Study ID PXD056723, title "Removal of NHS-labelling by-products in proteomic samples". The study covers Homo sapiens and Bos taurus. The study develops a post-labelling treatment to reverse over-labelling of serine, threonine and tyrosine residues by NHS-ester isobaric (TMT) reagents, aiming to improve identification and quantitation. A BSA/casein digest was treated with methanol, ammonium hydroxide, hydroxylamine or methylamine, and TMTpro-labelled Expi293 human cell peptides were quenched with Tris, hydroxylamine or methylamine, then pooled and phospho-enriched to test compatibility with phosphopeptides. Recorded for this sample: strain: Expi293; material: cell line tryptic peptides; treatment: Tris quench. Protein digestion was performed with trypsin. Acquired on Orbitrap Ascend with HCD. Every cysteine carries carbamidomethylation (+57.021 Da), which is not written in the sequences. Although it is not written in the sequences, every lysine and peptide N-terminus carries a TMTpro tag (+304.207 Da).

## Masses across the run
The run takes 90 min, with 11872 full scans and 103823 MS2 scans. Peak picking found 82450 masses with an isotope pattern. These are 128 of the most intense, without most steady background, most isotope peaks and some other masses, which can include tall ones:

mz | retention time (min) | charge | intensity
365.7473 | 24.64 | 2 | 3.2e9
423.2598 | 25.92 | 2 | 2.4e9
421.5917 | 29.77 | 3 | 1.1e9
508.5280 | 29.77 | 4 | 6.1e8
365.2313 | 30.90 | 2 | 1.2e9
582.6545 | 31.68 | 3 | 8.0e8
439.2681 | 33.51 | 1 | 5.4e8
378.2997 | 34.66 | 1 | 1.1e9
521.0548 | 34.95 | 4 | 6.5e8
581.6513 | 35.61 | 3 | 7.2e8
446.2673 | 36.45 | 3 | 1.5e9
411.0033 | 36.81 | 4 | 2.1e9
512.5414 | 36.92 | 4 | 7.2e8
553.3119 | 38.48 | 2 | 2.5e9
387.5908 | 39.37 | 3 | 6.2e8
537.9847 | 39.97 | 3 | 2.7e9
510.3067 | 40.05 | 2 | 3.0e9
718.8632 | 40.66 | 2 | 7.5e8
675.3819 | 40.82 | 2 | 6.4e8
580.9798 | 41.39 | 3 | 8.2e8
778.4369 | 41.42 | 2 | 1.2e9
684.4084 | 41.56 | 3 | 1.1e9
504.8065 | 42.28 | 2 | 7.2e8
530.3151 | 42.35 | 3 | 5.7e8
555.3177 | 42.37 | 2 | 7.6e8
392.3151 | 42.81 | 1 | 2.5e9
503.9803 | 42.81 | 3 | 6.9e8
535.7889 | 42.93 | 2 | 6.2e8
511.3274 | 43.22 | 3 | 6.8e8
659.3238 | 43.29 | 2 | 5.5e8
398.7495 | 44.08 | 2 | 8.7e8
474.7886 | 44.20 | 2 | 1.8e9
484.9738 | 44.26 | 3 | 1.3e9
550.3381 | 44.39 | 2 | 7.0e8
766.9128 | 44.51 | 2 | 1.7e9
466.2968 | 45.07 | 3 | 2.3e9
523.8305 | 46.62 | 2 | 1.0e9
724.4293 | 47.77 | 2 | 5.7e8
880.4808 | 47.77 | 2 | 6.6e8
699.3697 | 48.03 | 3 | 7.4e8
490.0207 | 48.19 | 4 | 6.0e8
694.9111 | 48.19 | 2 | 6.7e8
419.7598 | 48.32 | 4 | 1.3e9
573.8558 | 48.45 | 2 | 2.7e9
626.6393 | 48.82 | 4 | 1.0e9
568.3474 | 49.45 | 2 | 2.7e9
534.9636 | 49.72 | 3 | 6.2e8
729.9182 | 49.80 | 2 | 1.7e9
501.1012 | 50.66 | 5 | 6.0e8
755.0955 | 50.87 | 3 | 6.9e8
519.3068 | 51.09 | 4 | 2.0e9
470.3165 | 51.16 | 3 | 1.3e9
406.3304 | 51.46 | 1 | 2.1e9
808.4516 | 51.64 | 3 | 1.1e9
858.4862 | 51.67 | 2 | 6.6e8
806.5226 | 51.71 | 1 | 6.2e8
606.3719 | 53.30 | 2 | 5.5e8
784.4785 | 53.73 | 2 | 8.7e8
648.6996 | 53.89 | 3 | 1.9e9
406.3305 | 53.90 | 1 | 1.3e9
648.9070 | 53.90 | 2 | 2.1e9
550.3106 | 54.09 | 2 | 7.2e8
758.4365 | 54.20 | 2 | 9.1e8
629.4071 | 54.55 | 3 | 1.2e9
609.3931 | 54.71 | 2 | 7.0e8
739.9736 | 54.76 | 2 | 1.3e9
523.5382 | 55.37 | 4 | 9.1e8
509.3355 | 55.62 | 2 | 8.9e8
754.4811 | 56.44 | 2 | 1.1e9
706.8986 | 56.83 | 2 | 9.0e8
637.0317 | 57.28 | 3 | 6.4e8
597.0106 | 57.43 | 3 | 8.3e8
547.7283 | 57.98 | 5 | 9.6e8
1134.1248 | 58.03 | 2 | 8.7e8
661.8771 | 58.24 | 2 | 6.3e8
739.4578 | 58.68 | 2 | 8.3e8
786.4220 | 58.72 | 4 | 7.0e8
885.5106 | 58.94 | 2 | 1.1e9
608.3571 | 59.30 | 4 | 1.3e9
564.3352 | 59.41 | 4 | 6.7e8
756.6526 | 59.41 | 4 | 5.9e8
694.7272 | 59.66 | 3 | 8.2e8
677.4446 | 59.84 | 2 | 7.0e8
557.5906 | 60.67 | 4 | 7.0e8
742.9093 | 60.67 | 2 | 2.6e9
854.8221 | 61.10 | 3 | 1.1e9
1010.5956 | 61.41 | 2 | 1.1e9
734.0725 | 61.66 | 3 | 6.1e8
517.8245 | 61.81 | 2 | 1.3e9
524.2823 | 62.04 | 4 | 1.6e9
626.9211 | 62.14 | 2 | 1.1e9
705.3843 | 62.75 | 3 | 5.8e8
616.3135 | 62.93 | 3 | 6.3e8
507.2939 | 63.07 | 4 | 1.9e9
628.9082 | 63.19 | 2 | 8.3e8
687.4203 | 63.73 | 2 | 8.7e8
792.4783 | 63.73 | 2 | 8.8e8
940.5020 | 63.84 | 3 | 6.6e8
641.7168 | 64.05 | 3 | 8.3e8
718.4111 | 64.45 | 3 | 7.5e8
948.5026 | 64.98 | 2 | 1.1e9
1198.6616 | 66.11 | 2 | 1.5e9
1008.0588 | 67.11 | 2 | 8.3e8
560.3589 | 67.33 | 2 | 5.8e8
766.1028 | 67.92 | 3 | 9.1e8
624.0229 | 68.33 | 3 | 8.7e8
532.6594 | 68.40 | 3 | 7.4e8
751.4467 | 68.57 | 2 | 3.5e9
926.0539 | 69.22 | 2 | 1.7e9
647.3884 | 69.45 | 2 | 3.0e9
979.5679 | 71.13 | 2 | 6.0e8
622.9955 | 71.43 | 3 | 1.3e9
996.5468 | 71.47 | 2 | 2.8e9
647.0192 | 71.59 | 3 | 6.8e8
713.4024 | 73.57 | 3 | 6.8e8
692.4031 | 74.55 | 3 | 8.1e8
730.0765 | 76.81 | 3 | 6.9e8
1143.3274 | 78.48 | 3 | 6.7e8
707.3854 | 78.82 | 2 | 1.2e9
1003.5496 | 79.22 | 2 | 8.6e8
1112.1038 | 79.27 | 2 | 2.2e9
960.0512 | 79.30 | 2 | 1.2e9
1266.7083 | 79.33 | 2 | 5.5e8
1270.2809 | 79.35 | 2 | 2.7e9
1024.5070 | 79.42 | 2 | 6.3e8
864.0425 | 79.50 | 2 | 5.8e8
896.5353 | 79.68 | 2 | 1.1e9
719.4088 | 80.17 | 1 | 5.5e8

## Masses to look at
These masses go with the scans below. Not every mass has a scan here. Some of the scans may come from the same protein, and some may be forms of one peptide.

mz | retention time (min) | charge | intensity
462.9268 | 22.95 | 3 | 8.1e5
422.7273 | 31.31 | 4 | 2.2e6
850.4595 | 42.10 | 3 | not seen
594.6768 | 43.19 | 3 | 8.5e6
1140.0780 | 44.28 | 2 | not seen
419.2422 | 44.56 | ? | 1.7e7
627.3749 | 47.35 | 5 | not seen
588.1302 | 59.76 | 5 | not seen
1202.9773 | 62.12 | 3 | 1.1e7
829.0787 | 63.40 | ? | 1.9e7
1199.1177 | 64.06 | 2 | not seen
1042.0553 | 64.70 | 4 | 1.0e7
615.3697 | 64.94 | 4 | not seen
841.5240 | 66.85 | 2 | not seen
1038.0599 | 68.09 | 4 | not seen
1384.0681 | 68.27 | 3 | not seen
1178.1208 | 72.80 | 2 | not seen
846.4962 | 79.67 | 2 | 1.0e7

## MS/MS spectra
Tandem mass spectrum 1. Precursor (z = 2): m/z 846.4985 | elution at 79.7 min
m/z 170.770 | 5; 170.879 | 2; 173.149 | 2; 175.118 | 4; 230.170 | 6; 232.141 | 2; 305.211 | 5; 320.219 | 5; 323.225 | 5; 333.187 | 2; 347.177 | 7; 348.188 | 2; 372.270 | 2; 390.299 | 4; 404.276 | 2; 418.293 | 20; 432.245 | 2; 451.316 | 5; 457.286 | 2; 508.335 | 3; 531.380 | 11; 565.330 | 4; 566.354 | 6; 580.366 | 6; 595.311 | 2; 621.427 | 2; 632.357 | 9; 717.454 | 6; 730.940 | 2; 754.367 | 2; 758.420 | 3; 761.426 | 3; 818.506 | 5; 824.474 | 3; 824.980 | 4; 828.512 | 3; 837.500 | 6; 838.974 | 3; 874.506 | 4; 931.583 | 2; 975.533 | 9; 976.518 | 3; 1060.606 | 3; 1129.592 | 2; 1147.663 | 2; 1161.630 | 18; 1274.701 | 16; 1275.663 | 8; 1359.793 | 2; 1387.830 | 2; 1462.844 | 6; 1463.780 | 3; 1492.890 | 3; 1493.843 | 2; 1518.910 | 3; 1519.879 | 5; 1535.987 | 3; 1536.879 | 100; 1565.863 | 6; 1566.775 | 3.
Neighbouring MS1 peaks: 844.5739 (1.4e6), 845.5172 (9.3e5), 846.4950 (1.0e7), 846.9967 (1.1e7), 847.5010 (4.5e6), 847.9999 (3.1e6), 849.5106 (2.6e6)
Fragment ions: 175.118 y1 +R | 232.141 y2 +G | 333.187 y3 +T | 761.426 y7 | 874.506 y8 +L | 975.533 y9 +T | 1161.630 y10 +W | 1274.701 y11 +L | 418.293 b1 +L | 531.380 b2 +L | 717.454 b3 +W | 818.506 b4 +T | 931.583 b5 +L | 1147.663 b7 +ES | 390.299 a1 | 837.500 prec-H2O++ | 305.211 intact tag
Putative IDs: {"LLWTLESLVTGR": "99%"}
Source protein: Aldehyde dehydrogenase family 16 member A1 (ALDH16A1, Q8IZ83)

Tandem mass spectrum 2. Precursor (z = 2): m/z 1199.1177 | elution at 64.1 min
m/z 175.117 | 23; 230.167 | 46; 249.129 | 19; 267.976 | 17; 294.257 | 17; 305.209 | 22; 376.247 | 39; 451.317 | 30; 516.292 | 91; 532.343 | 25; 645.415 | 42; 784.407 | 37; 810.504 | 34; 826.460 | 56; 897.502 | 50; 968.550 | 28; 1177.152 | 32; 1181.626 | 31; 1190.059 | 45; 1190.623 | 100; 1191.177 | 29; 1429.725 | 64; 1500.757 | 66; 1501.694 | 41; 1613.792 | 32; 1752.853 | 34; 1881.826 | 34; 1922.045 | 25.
Fragment ions: 175.117 y1 +R | 516.292 y4 +PML | 1429.725 y14 | 1500.757 y15 +A | 376.247 b1 +A | 784.407 b5 | 897.502 b6 +I | 968.550 b7 +A | 1190.623 prec-NH3++
Putative IDs: {"ATGSYIAGTNGNSNGLVPMLR": "90%"}
Source protein: Ribonucleoside-diphosphate reductase large subunit (RRM1, P23921)

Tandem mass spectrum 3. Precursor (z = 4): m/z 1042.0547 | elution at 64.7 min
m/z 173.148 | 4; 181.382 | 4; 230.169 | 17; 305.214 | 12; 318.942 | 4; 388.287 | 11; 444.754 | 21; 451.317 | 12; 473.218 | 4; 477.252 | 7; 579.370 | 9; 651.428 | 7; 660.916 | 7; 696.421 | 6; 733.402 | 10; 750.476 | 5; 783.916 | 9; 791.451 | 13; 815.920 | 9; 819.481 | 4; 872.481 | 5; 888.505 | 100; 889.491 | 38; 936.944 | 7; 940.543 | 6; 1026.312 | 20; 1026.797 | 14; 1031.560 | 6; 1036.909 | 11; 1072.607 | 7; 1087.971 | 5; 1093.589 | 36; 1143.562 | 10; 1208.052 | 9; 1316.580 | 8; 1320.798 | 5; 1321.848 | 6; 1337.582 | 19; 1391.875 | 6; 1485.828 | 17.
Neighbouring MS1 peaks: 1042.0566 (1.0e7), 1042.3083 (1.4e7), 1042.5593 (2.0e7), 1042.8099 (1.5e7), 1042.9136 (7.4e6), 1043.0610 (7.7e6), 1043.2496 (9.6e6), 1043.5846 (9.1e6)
Fragment ions: 451.317 y1 +K | 579.370 y2 +Q | 791.451 y4 +PD | 888.505 y5 +P | 444.754 y5++ | 1320.798 y6 +K | 660.916 y6++ | 1391.875 y7 +A | 696.421 y7++ | 819.481 y9++ +VF | 940.543 y11++ +EI | 815.920 b9++ | 936.944 b11++ +LE | 1143.562 b15++ | 1208.052 b16++ +E | 750.476 internal VFAK | 305.214 intact tag
Putative IDs: {"AM[+15.9949]EEMNGKDLEGENIEIVFAKPPDQK": "50%", "AMEEM[+15.9949]NGKDLEGENIEIVFAKPPDQK": "40%"}
Source protein: Heterogeneous nuclear ribonucleoprotein Q (SYNCRIP, O60506)

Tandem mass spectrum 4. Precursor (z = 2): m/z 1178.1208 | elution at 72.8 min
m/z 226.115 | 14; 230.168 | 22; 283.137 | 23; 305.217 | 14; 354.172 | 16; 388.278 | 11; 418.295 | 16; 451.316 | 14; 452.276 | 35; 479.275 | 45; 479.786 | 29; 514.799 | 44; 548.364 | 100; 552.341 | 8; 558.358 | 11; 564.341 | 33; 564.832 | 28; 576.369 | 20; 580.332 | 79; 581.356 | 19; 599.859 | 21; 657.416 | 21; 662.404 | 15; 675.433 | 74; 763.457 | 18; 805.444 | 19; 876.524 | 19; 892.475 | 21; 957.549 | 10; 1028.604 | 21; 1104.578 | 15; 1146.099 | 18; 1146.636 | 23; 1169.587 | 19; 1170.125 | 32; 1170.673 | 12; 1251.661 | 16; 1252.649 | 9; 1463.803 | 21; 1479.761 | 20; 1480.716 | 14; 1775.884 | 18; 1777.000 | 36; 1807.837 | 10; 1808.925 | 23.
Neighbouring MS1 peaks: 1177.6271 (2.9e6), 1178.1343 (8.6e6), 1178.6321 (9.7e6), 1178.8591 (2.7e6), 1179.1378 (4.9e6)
Fragment ions: 451.316 y1 +K | 548.364 y2 +P | 662.404 y3 +N | 763.457 y4 +T | 876.524 y5 +I | 1463.803 y10 | 452.276 b1 +F | 580.332 b2 +Q | 805.444 b4 +PQ | 892.475 b5 +S | 1104.578 b7 +PD | 1479.761 b10 +FLD | 552.341 a2 | 354.172 internal QPQ
Putative IDs: {"FQPQSPDFLDITNPK": "90%"}
Source protein: Ubiquitin recognition factor in ER-associated degradation protein 1 (UFD1, Q92890)

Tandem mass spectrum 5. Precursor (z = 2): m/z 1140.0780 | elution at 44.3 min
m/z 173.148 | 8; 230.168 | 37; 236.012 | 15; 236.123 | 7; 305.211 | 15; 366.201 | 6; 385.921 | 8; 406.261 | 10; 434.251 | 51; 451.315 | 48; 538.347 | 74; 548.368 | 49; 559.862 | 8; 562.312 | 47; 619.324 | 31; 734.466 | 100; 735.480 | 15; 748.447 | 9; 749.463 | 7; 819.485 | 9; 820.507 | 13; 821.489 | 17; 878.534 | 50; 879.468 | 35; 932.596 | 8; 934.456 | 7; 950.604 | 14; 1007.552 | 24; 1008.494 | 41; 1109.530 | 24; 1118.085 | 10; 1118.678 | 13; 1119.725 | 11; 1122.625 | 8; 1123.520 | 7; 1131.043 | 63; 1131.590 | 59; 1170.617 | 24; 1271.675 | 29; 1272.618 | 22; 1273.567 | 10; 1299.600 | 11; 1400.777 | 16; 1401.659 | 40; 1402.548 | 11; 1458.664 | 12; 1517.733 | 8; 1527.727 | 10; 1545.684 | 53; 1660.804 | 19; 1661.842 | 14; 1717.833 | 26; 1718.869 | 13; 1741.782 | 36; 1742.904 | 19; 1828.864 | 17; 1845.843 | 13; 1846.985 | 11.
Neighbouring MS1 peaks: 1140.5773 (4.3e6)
Fragment ions: 451.315 y1 +K | 538.347 y2 +S | 734.466 y4 +PV | 821.489 y5 +S | 878.534 y6 +G | 1007.552 y7 +E | 1170.617 y8 +Y | 1271.675 y9 +T | 1660.804 y12 +PYE | 1717.833 y13 +G | 434.251 b1 +E | 562.312 b2 +Q | 619.324 b3 +G | 879.468 b5 +PY | 1008.494 b6 +E | 1109.530 b7 +T | 1272.618 b8 +Y | 1401.659 b9 +E | 1458.664 b10 +G | 1545.684 b11 +S | 1741.782 b13 +PV | 1828.864 b14 +S | 406.261 a1 | 1131.590 prec-NH3++ | 305.211 intact tag
Putative IDs: {"EQGPYETYEGSPVSK": "99%"}
Source protein: Ribonucleoside-diphosphate reductase large subunit (RRM1, P23921)

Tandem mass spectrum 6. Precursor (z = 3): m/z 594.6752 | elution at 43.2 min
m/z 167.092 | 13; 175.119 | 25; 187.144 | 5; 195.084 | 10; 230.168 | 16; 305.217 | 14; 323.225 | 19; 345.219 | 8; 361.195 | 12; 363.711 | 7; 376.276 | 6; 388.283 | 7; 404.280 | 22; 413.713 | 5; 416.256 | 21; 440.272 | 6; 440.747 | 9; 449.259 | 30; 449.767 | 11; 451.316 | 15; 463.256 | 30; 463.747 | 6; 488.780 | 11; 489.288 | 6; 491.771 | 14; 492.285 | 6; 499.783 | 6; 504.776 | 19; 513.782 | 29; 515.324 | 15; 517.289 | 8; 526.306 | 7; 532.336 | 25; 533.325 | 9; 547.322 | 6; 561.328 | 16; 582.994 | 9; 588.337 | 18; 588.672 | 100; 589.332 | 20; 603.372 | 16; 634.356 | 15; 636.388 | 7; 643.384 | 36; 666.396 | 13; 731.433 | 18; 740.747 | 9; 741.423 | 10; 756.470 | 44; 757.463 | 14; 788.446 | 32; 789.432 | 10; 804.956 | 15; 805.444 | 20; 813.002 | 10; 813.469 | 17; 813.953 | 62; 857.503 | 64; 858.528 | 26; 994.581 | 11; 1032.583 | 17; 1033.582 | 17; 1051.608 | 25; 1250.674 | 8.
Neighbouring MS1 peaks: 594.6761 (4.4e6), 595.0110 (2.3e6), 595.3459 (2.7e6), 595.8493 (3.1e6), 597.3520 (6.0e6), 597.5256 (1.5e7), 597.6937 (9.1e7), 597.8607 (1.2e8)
Fragment ions: 175.119 y1 +R | 345.219 y3 +GL | 416.256 y4 +A | 515.324 y5 +V | 643.384 y6 +Q | 756.470 y7 +L | 857.503 y8 +T | 994.581 y9 +H | 1051.608 y10 +G | 526.306 y10++ | 1250.674 y12 +AQ | 404.280 b1 +V | 532.336 b2 +Q | 603.372 b3 +A | 731.433 b4 +Q | 788.446 b5 +G | 463.256 b6++ +H | 513.782 b7++ +T | 634.356 b9++ +LQ | 488.780 y9-H2O++ | 489.288 y9-NH3++ | 1033.582 y10-H2O | 517.289 y10-H2O++ | 504.776 b7-H2O++ | 561.328 b8-H2O++ | 588.672 prec-H2O+++
Putative IDs: {"VQAQGHTLQVAGLR": "99%"}
Source protein: Aldehyde dehydrogenase family 16 member A1 (ALDH16A1, Q8IZ83)

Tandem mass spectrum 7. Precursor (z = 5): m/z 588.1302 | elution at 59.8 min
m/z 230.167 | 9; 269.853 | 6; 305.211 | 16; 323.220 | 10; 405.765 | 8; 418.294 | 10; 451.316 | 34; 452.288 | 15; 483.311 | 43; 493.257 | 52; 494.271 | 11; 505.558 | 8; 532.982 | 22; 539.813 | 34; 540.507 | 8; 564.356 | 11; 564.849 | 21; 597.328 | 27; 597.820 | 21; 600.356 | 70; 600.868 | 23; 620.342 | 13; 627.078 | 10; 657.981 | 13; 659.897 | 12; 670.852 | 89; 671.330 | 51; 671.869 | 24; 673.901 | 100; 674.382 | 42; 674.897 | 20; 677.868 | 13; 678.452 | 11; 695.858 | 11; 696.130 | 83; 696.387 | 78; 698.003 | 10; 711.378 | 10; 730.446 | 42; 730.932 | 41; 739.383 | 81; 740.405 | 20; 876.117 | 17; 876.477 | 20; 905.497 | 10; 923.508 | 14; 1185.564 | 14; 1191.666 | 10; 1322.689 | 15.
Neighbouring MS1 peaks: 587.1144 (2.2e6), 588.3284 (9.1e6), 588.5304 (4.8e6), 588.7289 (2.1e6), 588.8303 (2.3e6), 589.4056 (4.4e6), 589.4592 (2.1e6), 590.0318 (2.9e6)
Fragment ions: 451.316 y1 +K | 678.452 y4 +GAV | 539.813 y7++ +ERD | 597.328 y8++ +D | 670.852 y9++ +F | 739.383 y10++ +H | 493.257 y10+++ | 418.294 b1 +L | 483.311 b3++ +KD | 564.849 b4++ +Y | 600.356 b5++ +A | 673.901 b6++ +F | 730.446 b7++ +I | 532.982 b8+++ +H | 620.342 b10+++ +FD | 1322.689 y9-H2O | 305.211 intact tag
Putative IDs: {"LKDYAFIHFDERDGAVK": "99%"}
Source protein: Heterogeneous nuclear ribonucleoprotein Q (SYNCRIP, O60506)

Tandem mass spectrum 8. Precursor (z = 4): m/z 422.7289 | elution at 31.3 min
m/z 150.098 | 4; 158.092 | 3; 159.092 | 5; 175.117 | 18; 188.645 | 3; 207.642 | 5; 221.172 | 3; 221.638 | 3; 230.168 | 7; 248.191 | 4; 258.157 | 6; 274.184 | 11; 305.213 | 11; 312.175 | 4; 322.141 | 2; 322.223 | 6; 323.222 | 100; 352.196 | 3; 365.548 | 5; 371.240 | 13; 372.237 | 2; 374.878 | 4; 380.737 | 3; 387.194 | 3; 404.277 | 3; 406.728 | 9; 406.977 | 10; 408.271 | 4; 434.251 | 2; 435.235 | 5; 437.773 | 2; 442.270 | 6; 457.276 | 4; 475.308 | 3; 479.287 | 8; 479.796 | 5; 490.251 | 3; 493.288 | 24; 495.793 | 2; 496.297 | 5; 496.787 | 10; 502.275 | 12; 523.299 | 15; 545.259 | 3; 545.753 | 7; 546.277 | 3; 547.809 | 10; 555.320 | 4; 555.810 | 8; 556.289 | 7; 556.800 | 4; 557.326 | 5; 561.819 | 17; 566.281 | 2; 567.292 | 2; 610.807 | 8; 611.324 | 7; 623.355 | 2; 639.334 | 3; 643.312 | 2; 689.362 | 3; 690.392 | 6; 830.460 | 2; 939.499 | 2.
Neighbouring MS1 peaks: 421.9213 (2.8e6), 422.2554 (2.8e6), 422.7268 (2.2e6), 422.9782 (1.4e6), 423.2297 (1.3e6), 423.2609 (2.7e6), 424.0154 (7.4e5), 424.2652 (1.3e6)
Fragment ions: 175.117 y1 +R | 435.235 y3 +LM[+15.9949] | 566.281 y4 +M | 404.277 b1 +V | 475.308 b2 +A | 380.737 b4++ +ER | 493.288 b6++ +PQ | 561.819 b7++ +H | 374.878 b7+++ | 158.092 y1-NH3 | 371.240 y3-CH4SO | 502.275 y4-CH4SO | 639.334 y5-CH4SO | 406.728 prec-CH4SO++++ | 305.213 intact tag | 406.977 prec-CH4SO++++ isotope
Putative IDs: {"VAERPQHMLM[+15.9949]R": "85%", "VAERPQHM[+15.9949]LMR": "15%"}
Source protein: Ribonucleoside-diphosphate reductase large subunit (RRM1, P23921)

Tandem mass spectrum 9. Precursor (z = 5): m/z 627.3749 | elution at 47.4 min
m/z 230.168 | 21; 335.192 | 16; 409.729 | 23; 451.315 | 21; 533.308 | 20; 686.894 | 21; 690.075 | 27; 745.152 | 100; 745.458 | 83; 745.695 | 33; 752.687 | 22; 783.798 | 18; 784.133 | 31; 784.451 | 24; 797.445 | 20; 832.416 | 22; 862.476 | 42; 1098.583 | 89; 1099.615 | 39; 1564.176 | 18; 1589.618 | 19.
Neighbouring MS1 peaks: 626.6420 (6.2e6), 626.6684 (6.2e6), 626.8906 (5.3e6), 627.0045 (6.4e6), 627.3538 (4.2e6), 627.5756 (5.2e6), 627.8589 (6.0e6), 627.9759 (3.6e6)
Fragment ions: none
Putative IDs: unknown

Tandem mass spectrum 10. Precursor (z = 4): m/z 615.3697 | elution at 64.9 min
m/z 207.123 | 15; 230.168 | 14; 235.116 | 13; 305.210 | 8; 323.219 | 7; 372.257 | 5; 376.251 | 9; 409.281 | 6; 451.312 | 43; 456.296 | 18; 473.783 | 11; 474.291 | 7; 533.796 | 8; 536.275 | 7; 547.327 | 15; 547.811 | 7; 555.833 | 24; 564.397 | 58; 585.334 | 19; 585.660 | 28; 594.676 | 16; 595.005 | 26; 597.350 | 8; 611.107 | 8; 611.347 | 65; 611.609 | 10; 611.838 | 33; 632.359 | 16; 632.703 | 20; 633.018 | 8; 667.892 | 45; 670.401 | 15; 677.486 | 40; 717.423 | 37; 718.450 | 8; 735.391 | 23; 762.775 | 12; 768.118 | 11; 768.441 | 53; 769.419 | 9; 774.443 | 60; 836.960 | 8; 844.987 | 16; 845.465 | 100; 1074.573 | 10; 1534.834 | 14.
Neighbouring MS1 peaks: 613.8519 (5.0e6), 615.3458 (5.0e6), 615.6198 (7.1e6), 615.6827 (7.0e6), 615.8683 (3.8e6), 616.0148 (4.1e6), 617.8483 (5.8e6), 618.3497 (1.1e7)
Fragment ions: 451.312 y1 +K | 564.397 y2 +L | 677.486 y3 +L | 456.296 y5++ +PH | 473.783 b6++ | 547.327 b7++ +F | 611.347 b8++ +Q | 667.892 b9++ +I | 717.423 b10++ +V | 774.443 b11++ +N | 594.676 b13+++ +PH | 632.359 b14+++ +L | 611.107 prec-NH3++++ | 207.123 internal PH-CO | 235.116 internal PH | 305.210 intact tag | 595.005 b13+++ isotope
Putative IDs: {"RVLSGEFQIVNPHLLK": "99%"}
Source protein: Ribonucleoside-diphosphate reductase large subunit (RRM1, P23921)

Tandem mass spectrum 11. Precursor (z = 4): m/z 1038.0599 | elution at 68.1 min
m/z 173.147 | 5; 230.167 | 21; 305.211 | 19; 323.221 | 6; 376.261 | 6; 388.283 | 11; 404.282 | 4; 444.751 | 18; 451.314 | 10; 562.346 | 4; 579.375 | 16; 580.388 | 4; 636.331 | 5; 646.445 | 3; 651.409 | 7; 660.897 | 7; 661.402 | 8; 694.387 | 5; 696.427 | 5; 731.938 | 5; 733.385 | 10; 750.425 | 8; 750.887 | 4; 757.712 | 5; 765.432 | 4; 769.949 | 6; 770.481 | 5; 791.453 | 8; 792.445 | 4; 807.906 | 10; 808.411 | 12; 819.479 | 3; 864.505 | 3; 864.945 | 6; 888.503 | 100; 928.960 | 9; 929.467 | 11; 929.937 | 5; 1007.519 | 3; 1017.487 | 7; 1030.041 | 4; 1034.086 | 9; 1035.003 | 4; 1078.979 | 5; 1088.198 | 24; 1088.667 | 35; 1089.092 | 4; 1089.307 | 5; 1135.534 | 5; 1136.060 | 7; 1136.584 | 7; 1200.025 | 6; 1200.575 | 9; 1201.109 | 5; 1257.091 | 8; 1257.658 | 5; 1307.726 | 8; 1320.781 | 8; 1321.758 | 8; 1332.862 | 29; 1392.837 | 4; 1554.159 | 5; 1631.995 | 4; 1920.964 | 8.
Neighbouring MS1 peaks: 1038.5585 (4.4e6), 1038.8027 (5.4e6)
Fragment ions: 451.314 y1 +K | 579.375 y2 +Q | 694.387 y3 +D | 791.453 y4 +P | 888.503 y5 +P | 444.751 y5++ | 1320.781 y6 +K | 660.897 y6++ | 696.427 y7++ +A | 769.949 y8++ +F | 819.479 y9++ +V | 636.331 b3 +AME | 807.906 b9++ | 928.960 b11++ +LE | 562.346 y2-NH3 | 651.409 internal FAK | 305.211 intact tag | 661.402 y6++ isotope | 808.411 b9++ isotope | 929.467 b11++ isotope
Putative IDs: {"AMEEMNGKDLEGENIEIVFAKPPDQK": "90%"}
Source protein: Heterogeneous nuclear ribonucleoprotein Q (SYNCRIP, O60506)

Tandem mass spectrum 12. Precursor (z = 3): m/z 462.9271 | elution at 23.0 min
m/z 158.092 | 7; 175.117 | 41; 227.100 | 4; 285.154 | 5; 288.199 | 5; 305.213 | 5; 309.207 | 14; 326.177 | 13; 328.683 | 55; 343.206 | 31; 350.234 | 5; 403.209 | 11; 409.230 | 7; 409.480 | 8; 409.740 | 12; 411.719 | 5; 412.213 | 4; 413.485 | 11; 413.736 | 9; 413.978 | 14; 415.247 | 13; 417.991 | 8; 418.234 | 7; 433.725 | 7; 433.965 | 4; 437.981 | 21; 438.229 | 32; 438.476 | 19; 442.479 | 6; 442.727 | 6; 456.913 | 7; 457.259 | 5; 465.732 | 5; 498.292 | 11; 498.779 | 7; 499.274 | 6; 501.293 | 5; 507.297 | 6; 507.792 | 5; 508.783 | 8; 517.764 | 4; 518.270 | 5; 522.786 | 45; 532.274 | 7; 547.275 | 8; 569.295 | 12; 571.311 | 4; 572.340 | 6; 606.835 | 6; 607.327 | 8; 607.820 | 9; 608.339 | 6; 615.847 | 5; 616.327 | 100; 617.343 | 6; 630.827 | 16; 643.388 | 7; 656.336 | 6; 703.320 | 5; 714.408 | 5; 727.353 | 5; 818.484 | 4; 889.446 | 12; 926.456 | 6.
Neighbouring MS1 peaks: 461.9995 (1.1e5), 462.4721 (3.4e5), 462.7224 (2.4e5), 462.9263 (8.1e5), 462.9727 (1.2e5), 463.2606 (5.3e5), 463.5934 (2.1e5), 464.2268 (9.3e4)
Fragment ions: 175.117 y1 +R | 343.206 y3 +PA | 569.295 y5 +PE | 285.154 y5++ | 656.336 y6 +S | 727.353 y7 +A | 926.456 y10 +GAA | 818.484 b6 | 409.740 b6++ | 522.786 b8++ +PE | 571.311 b9++ +P | 606.835 b10++ +A | 158.092 y1-NH3 | 326.177 y3-NH3 | 572.340 b3-NH3 | 643.388 b4-NH3 | 714.408 b5-NH3 | 457.259 prec-NH3+++ | 305.213 intact tag
Putative IDs: {"RGAAASPEPAR": "99%"}
Source protein: Matrix-remodeling-associated protein 7 (MXRA7, P84157)

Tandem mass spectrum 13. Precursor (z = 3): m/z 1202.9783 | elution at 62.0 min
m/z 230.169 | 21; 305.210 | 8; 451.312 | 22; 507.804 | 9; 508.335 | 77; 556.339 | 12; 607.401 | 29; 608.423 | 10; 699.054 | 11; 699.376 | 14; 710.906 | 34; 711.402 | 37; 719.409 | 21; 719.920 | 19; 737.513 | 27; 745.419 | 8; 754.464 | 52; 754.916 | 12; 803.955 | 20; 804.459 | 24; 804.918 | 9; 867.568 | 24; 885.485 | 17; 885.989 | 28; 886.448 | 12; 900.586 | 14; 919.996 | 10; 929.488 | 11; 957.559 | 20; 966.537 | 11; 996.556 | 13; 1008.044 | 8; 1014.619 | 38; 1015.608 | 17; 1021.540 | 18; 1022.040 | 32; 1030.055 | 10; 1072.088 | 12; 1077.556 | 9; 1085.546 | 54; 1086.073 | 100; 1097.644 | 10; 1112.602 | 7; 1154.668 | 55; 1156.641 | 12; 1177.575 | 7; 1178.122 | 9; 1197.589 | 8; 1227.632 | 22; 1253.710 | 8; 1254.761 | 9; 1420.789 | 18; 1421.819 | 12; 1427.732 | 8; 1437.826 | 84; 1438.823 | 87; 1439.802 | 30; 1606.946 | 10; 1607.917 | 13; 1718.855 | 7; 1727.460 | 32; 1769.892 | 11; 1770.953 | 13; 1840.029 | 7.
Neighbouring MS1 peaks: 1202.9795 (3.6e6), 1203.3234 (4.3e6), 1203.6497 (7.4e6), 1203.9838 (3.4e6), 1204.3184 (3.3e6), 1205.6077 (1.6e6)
Fragment ions: 451.312 y1 +K | 508.335 y2 +G | 607.401 y3 +V | 754.464 y4 +F | 867.568 y5 +I | 1097.644 y7 +TE | 1154.668 y8 +G | 1437.826 y11 +PSV | 719.409 y11++ | 737.513 b1 +K | 900.586 b2 +Y | 1014.619 b4 +GG | 507.804 b4++ | 556.339 b5++ +P | 1420.789 b8 +PPD | 710.906 b8++ | 803.955 b10++ +SV | 885.485 b11++ +Y | 1021.540 b14++ +SGQ | 1085.546 y18-NH3++ | 745.419 b9-H2O++ | 919.996 b12-H2O++ | 305.210 intact tag | 711.402 b8++ isotope | 804.459 b10++ isotope | 885.989 b11++ isotope | 1022.040 b14++ isotope | 1438.823 y11 isotope
Putative IDs: {"KYGGPPPDSVYSGQQPSVGTEIFVGK": "99%"}
Source protein: Heterogeneous nuclear ribonucleoprotein Q (SYNCRIP, O60506)

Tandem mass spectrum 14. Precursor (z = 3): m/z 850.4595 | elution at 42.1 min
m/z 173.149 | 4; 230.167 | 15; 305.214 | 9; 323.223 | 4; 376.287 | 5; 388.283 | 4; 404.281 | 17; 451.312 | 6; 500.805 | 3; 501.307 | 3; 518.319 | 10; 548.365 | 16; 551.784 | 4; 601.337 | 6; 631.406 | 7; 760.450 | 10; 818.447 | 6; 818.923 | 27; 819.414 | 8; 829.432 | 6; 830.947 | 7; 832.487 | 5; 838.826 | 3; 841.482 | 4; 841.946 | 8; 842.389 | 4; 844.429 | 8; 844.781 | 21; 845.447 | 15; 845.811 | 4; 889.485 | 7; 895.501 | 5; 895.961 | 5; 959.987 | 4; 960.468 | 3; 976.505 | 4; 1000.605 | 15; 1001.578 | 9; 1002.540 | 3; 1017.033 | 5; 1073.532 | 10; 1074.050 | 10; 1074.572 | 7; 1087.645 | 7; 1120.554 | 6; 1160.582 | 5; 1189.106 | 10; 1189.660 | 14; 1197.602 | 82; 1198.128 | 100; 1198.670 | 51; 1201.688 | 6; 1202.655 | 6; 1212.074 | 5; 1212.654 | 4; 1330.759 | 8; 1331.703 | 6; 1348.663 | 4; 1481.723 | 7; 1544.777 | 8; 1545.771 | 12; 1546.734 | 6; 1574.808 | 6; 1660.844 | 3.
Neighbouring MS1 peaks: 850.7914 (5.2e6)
Fragment ions: 451.312 y1 +K | 548.365 y2 +P | 1000.605 y7 | 500.805 y7++ | 1087.645 y8 +S | 1201.688 y9 +N | 601.337 y9++ | 1330.759 y10 +E | 830.947 y14++ | 959.987 y16++ +EE | 1073.532 y18++ +NL | 404.281 b1 +V | 518.319 b2 +N | 631.406 b3 +L | 760.450 b4 +E | 889.485 b5 +E | 976.505 b6 +S | 1120.554 b8 +SG | 1348.663 b10 +VE | 501.307 b2-NH3 | 376.287 a1 | 844.781 prec-NH3+++ | 305.214 intact tag
Putative IDs: {"VNLEESSGVENSPAGARPK": "99%"}
Source protein: Sec1 family domain-containing protein 1 (SCFD1, Q8WVM8)

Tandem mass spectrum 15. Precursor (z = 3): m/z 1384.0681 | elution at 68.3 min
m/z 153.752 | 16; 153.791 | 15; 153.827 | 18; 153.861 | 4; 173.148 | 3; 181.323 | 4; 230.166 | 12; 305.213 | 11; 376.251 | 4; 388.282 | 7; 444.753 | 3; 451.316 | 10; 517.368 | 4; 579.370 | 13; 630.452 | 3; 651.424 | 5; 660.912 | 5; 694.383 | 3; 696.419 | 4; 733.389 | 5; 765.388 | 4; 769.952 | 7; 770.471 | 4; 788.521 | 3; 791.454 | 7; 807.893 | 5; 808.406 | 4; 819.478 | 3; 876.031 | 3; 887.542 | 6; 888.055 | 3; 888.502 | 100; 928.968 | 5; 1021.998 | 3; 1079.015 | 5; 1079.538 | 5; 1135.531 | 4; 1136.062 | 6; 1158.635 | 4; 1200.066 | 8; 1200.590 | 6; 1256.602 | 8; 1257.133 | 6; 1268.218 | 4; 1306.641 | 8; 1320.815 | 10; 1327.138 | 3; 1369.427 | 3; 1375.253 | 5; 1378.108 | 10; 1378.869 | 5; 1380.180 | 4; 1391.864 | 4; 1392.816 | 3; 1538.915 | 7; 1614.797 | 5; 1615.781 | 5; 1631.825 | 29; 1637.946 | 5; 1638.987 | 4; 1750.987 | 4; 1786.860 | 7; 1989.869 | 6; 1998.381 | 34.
Fragment ions: 451.316 y1 +K | 579.370 y2 +Q | 791.454 y4 +PD | 888.502 y5 +P | 444.753 y5++ | 1320.815 y6 +K | 660.912 y6++ | 1391.864 y7 +A | 696.419 y7++ | 1538.915 y8 +F | 769.952 y8++ | 1637.946 y9 +V | 819.478 y9++ | 876.031 y10++ +I | 1268.218 y17++ | 376.251 b1 +A | 765.388 b4 +MEE | 1614.797 b9 | 807.893 b9++ | 928.968 b11++ +LE | 1021.998 b13++ +GE | 1079.015 b14++ +N | 1200.066 b16++ +IE | 1256.602 b17++ +I | 305.213 intact tag
Putative IDs: {"AMEEMNGKDLEGENIEIVFAKPPDQK selected as M+1": "50%", "AMEEMN[+0.9840]GKDLEGENIEIVFAKPPDQK": "15%", "AMEEMNGKDLEGEN[+0.9840]IEIVFAKPPDQK": "10%"}
Source protein: Heterogeneous nuclear ribonucleoprotein Q (SYNCRIP, O60506), if the peptide is right

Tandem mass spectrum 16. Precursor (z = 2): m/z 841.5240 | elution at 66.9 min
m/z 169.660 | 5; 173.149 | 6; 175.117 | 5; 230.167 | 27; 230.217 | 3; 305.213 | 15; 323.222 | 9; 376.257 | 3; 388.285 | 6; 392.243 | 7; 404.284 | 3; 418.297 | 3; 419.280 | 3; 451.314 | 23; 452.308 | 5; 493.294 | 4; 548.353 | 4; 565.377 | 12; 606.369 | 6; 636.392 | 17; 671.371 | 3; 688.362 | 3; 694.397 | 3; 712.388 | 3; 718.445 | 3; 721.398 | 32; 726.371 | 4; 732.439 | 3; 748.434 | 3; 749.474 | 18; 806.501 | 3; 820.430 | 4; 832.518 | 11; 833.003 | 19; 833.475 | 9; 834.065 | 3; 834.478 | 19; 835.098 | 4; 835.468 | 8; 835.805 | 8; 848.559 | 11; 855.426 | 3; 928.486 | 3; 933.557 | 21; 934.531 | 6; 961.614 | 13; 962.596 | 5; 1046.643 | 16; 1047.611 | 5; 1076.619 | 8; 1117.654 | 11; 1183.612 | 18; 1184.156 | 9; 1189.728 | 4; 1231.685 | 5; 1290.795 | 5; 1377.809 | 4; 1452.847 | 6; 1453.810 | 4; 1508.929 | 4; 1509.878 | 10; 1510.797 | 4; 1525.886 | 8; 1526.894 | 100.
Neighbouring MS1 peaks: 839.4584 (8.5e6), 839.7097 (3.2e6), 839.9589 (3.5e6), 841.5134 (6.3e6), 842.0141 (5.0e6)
Fragment ions: 451.314 y1 +K | 636.392 y3 +AN | 749.474 y4 +L | 848.559 y5 +V | 961.614 y6 +I | 1189.728 y8 +LD | 1290.795 y9 +T | 392.243 b1 +S | 493.294 b2 +T | 606.369 b3 +L | 721.398 b4 +D | 834.478 b5 +I | 933.557 b6 +V | 1046.643 b7 +L | 1117.654 b8 +A | 1231.685 b9 +N | 732.439 y4-NH3 | 832.518 prec-H2O++ | 833.003 prec-NH3++ | 305.213 intact tag
Putative IDs: {"STLDIVLANK": "90%"}
Source protein: Ribonucleoside-diphosphate reductase large subunit (RRM1, P23921)

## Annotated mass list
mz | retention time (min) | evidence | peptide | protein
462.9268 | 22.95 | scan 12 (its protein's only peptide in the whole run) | RGAAASPEPAR | MXRA7 (rests on one peptide)
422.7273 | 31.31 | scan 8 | VAERPQHMLM[+15.9949]R (site uncertain) | RRM1
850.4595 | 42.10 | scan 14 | VNLEESSGVENSPAGARPK | SCFD1
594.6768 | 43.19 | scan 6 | VQAQGHTLQVAGLR | ALDH16A1
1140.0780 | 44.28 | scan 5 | EQGPYETYEGSPVSK | RRM1
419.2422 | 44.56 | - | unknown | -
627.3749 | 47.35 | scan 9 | unknown | -
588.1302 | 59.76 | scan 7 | LKDYAFIHFDERDGAVK | SYNCRIP
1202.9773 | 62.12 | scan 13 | KYGGPPPDSVYSGQQPSVGTEIFVGK | SYNCRIP
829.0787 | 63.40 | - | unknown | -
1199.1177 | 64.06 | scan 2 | ATGSYIAGTNGNSNGLVPMLR | RRM1
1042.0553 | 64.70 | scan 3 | AM[+15.9949]EEMNGKDLEGENIEIVFAKPPDQK (site uncertain) | SYNCRIP
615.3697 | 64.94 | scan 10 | RVLSGEFQIVNPHLLK | RRM1
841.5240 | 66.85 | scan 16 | STLDIVLANK | RRM1
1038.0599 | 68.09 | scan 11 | AMEEMNGKDLEGENIEIVFAKPPDQK | SYNCRIP
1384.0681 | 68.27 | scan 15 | AMEEMNGKDLEGENIEIVFAKPPDQK selected as M+1 (uncertain) | SYNCRIP, if the peptide is right
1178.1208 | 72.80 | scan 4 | FQPQSPDFLDITNPK | UFD1
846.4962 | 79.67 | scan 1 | LLWTLESLVTGR | ALDH16A1

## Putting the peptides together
- Scans 1 and 6: 2 peptides of Aldehyde dehydrogenase family 16 member A1 (ALDH16A1, Q8IZ83). These scans cover residues 118-129 and 638-651 of its 802 residues.
- Scans 2, 5, 8, 10 and 16: 5 peptides of Ribonucleoside-diphosphate reductase large subunit (RRM1, P23921). These scans cover residues 119-128, 163-173, 257-277, 549-563 and 628-643 of its 792 residues.
- Scans 3, 7, 11 and 13: 3 peptides of Heterogeneous nuclear ribonucleoprotein Q (SYNCRIP, O60506). These scans cover residues 143-168 and 370-412 of its 623 residues. Scan 15 may belong here too.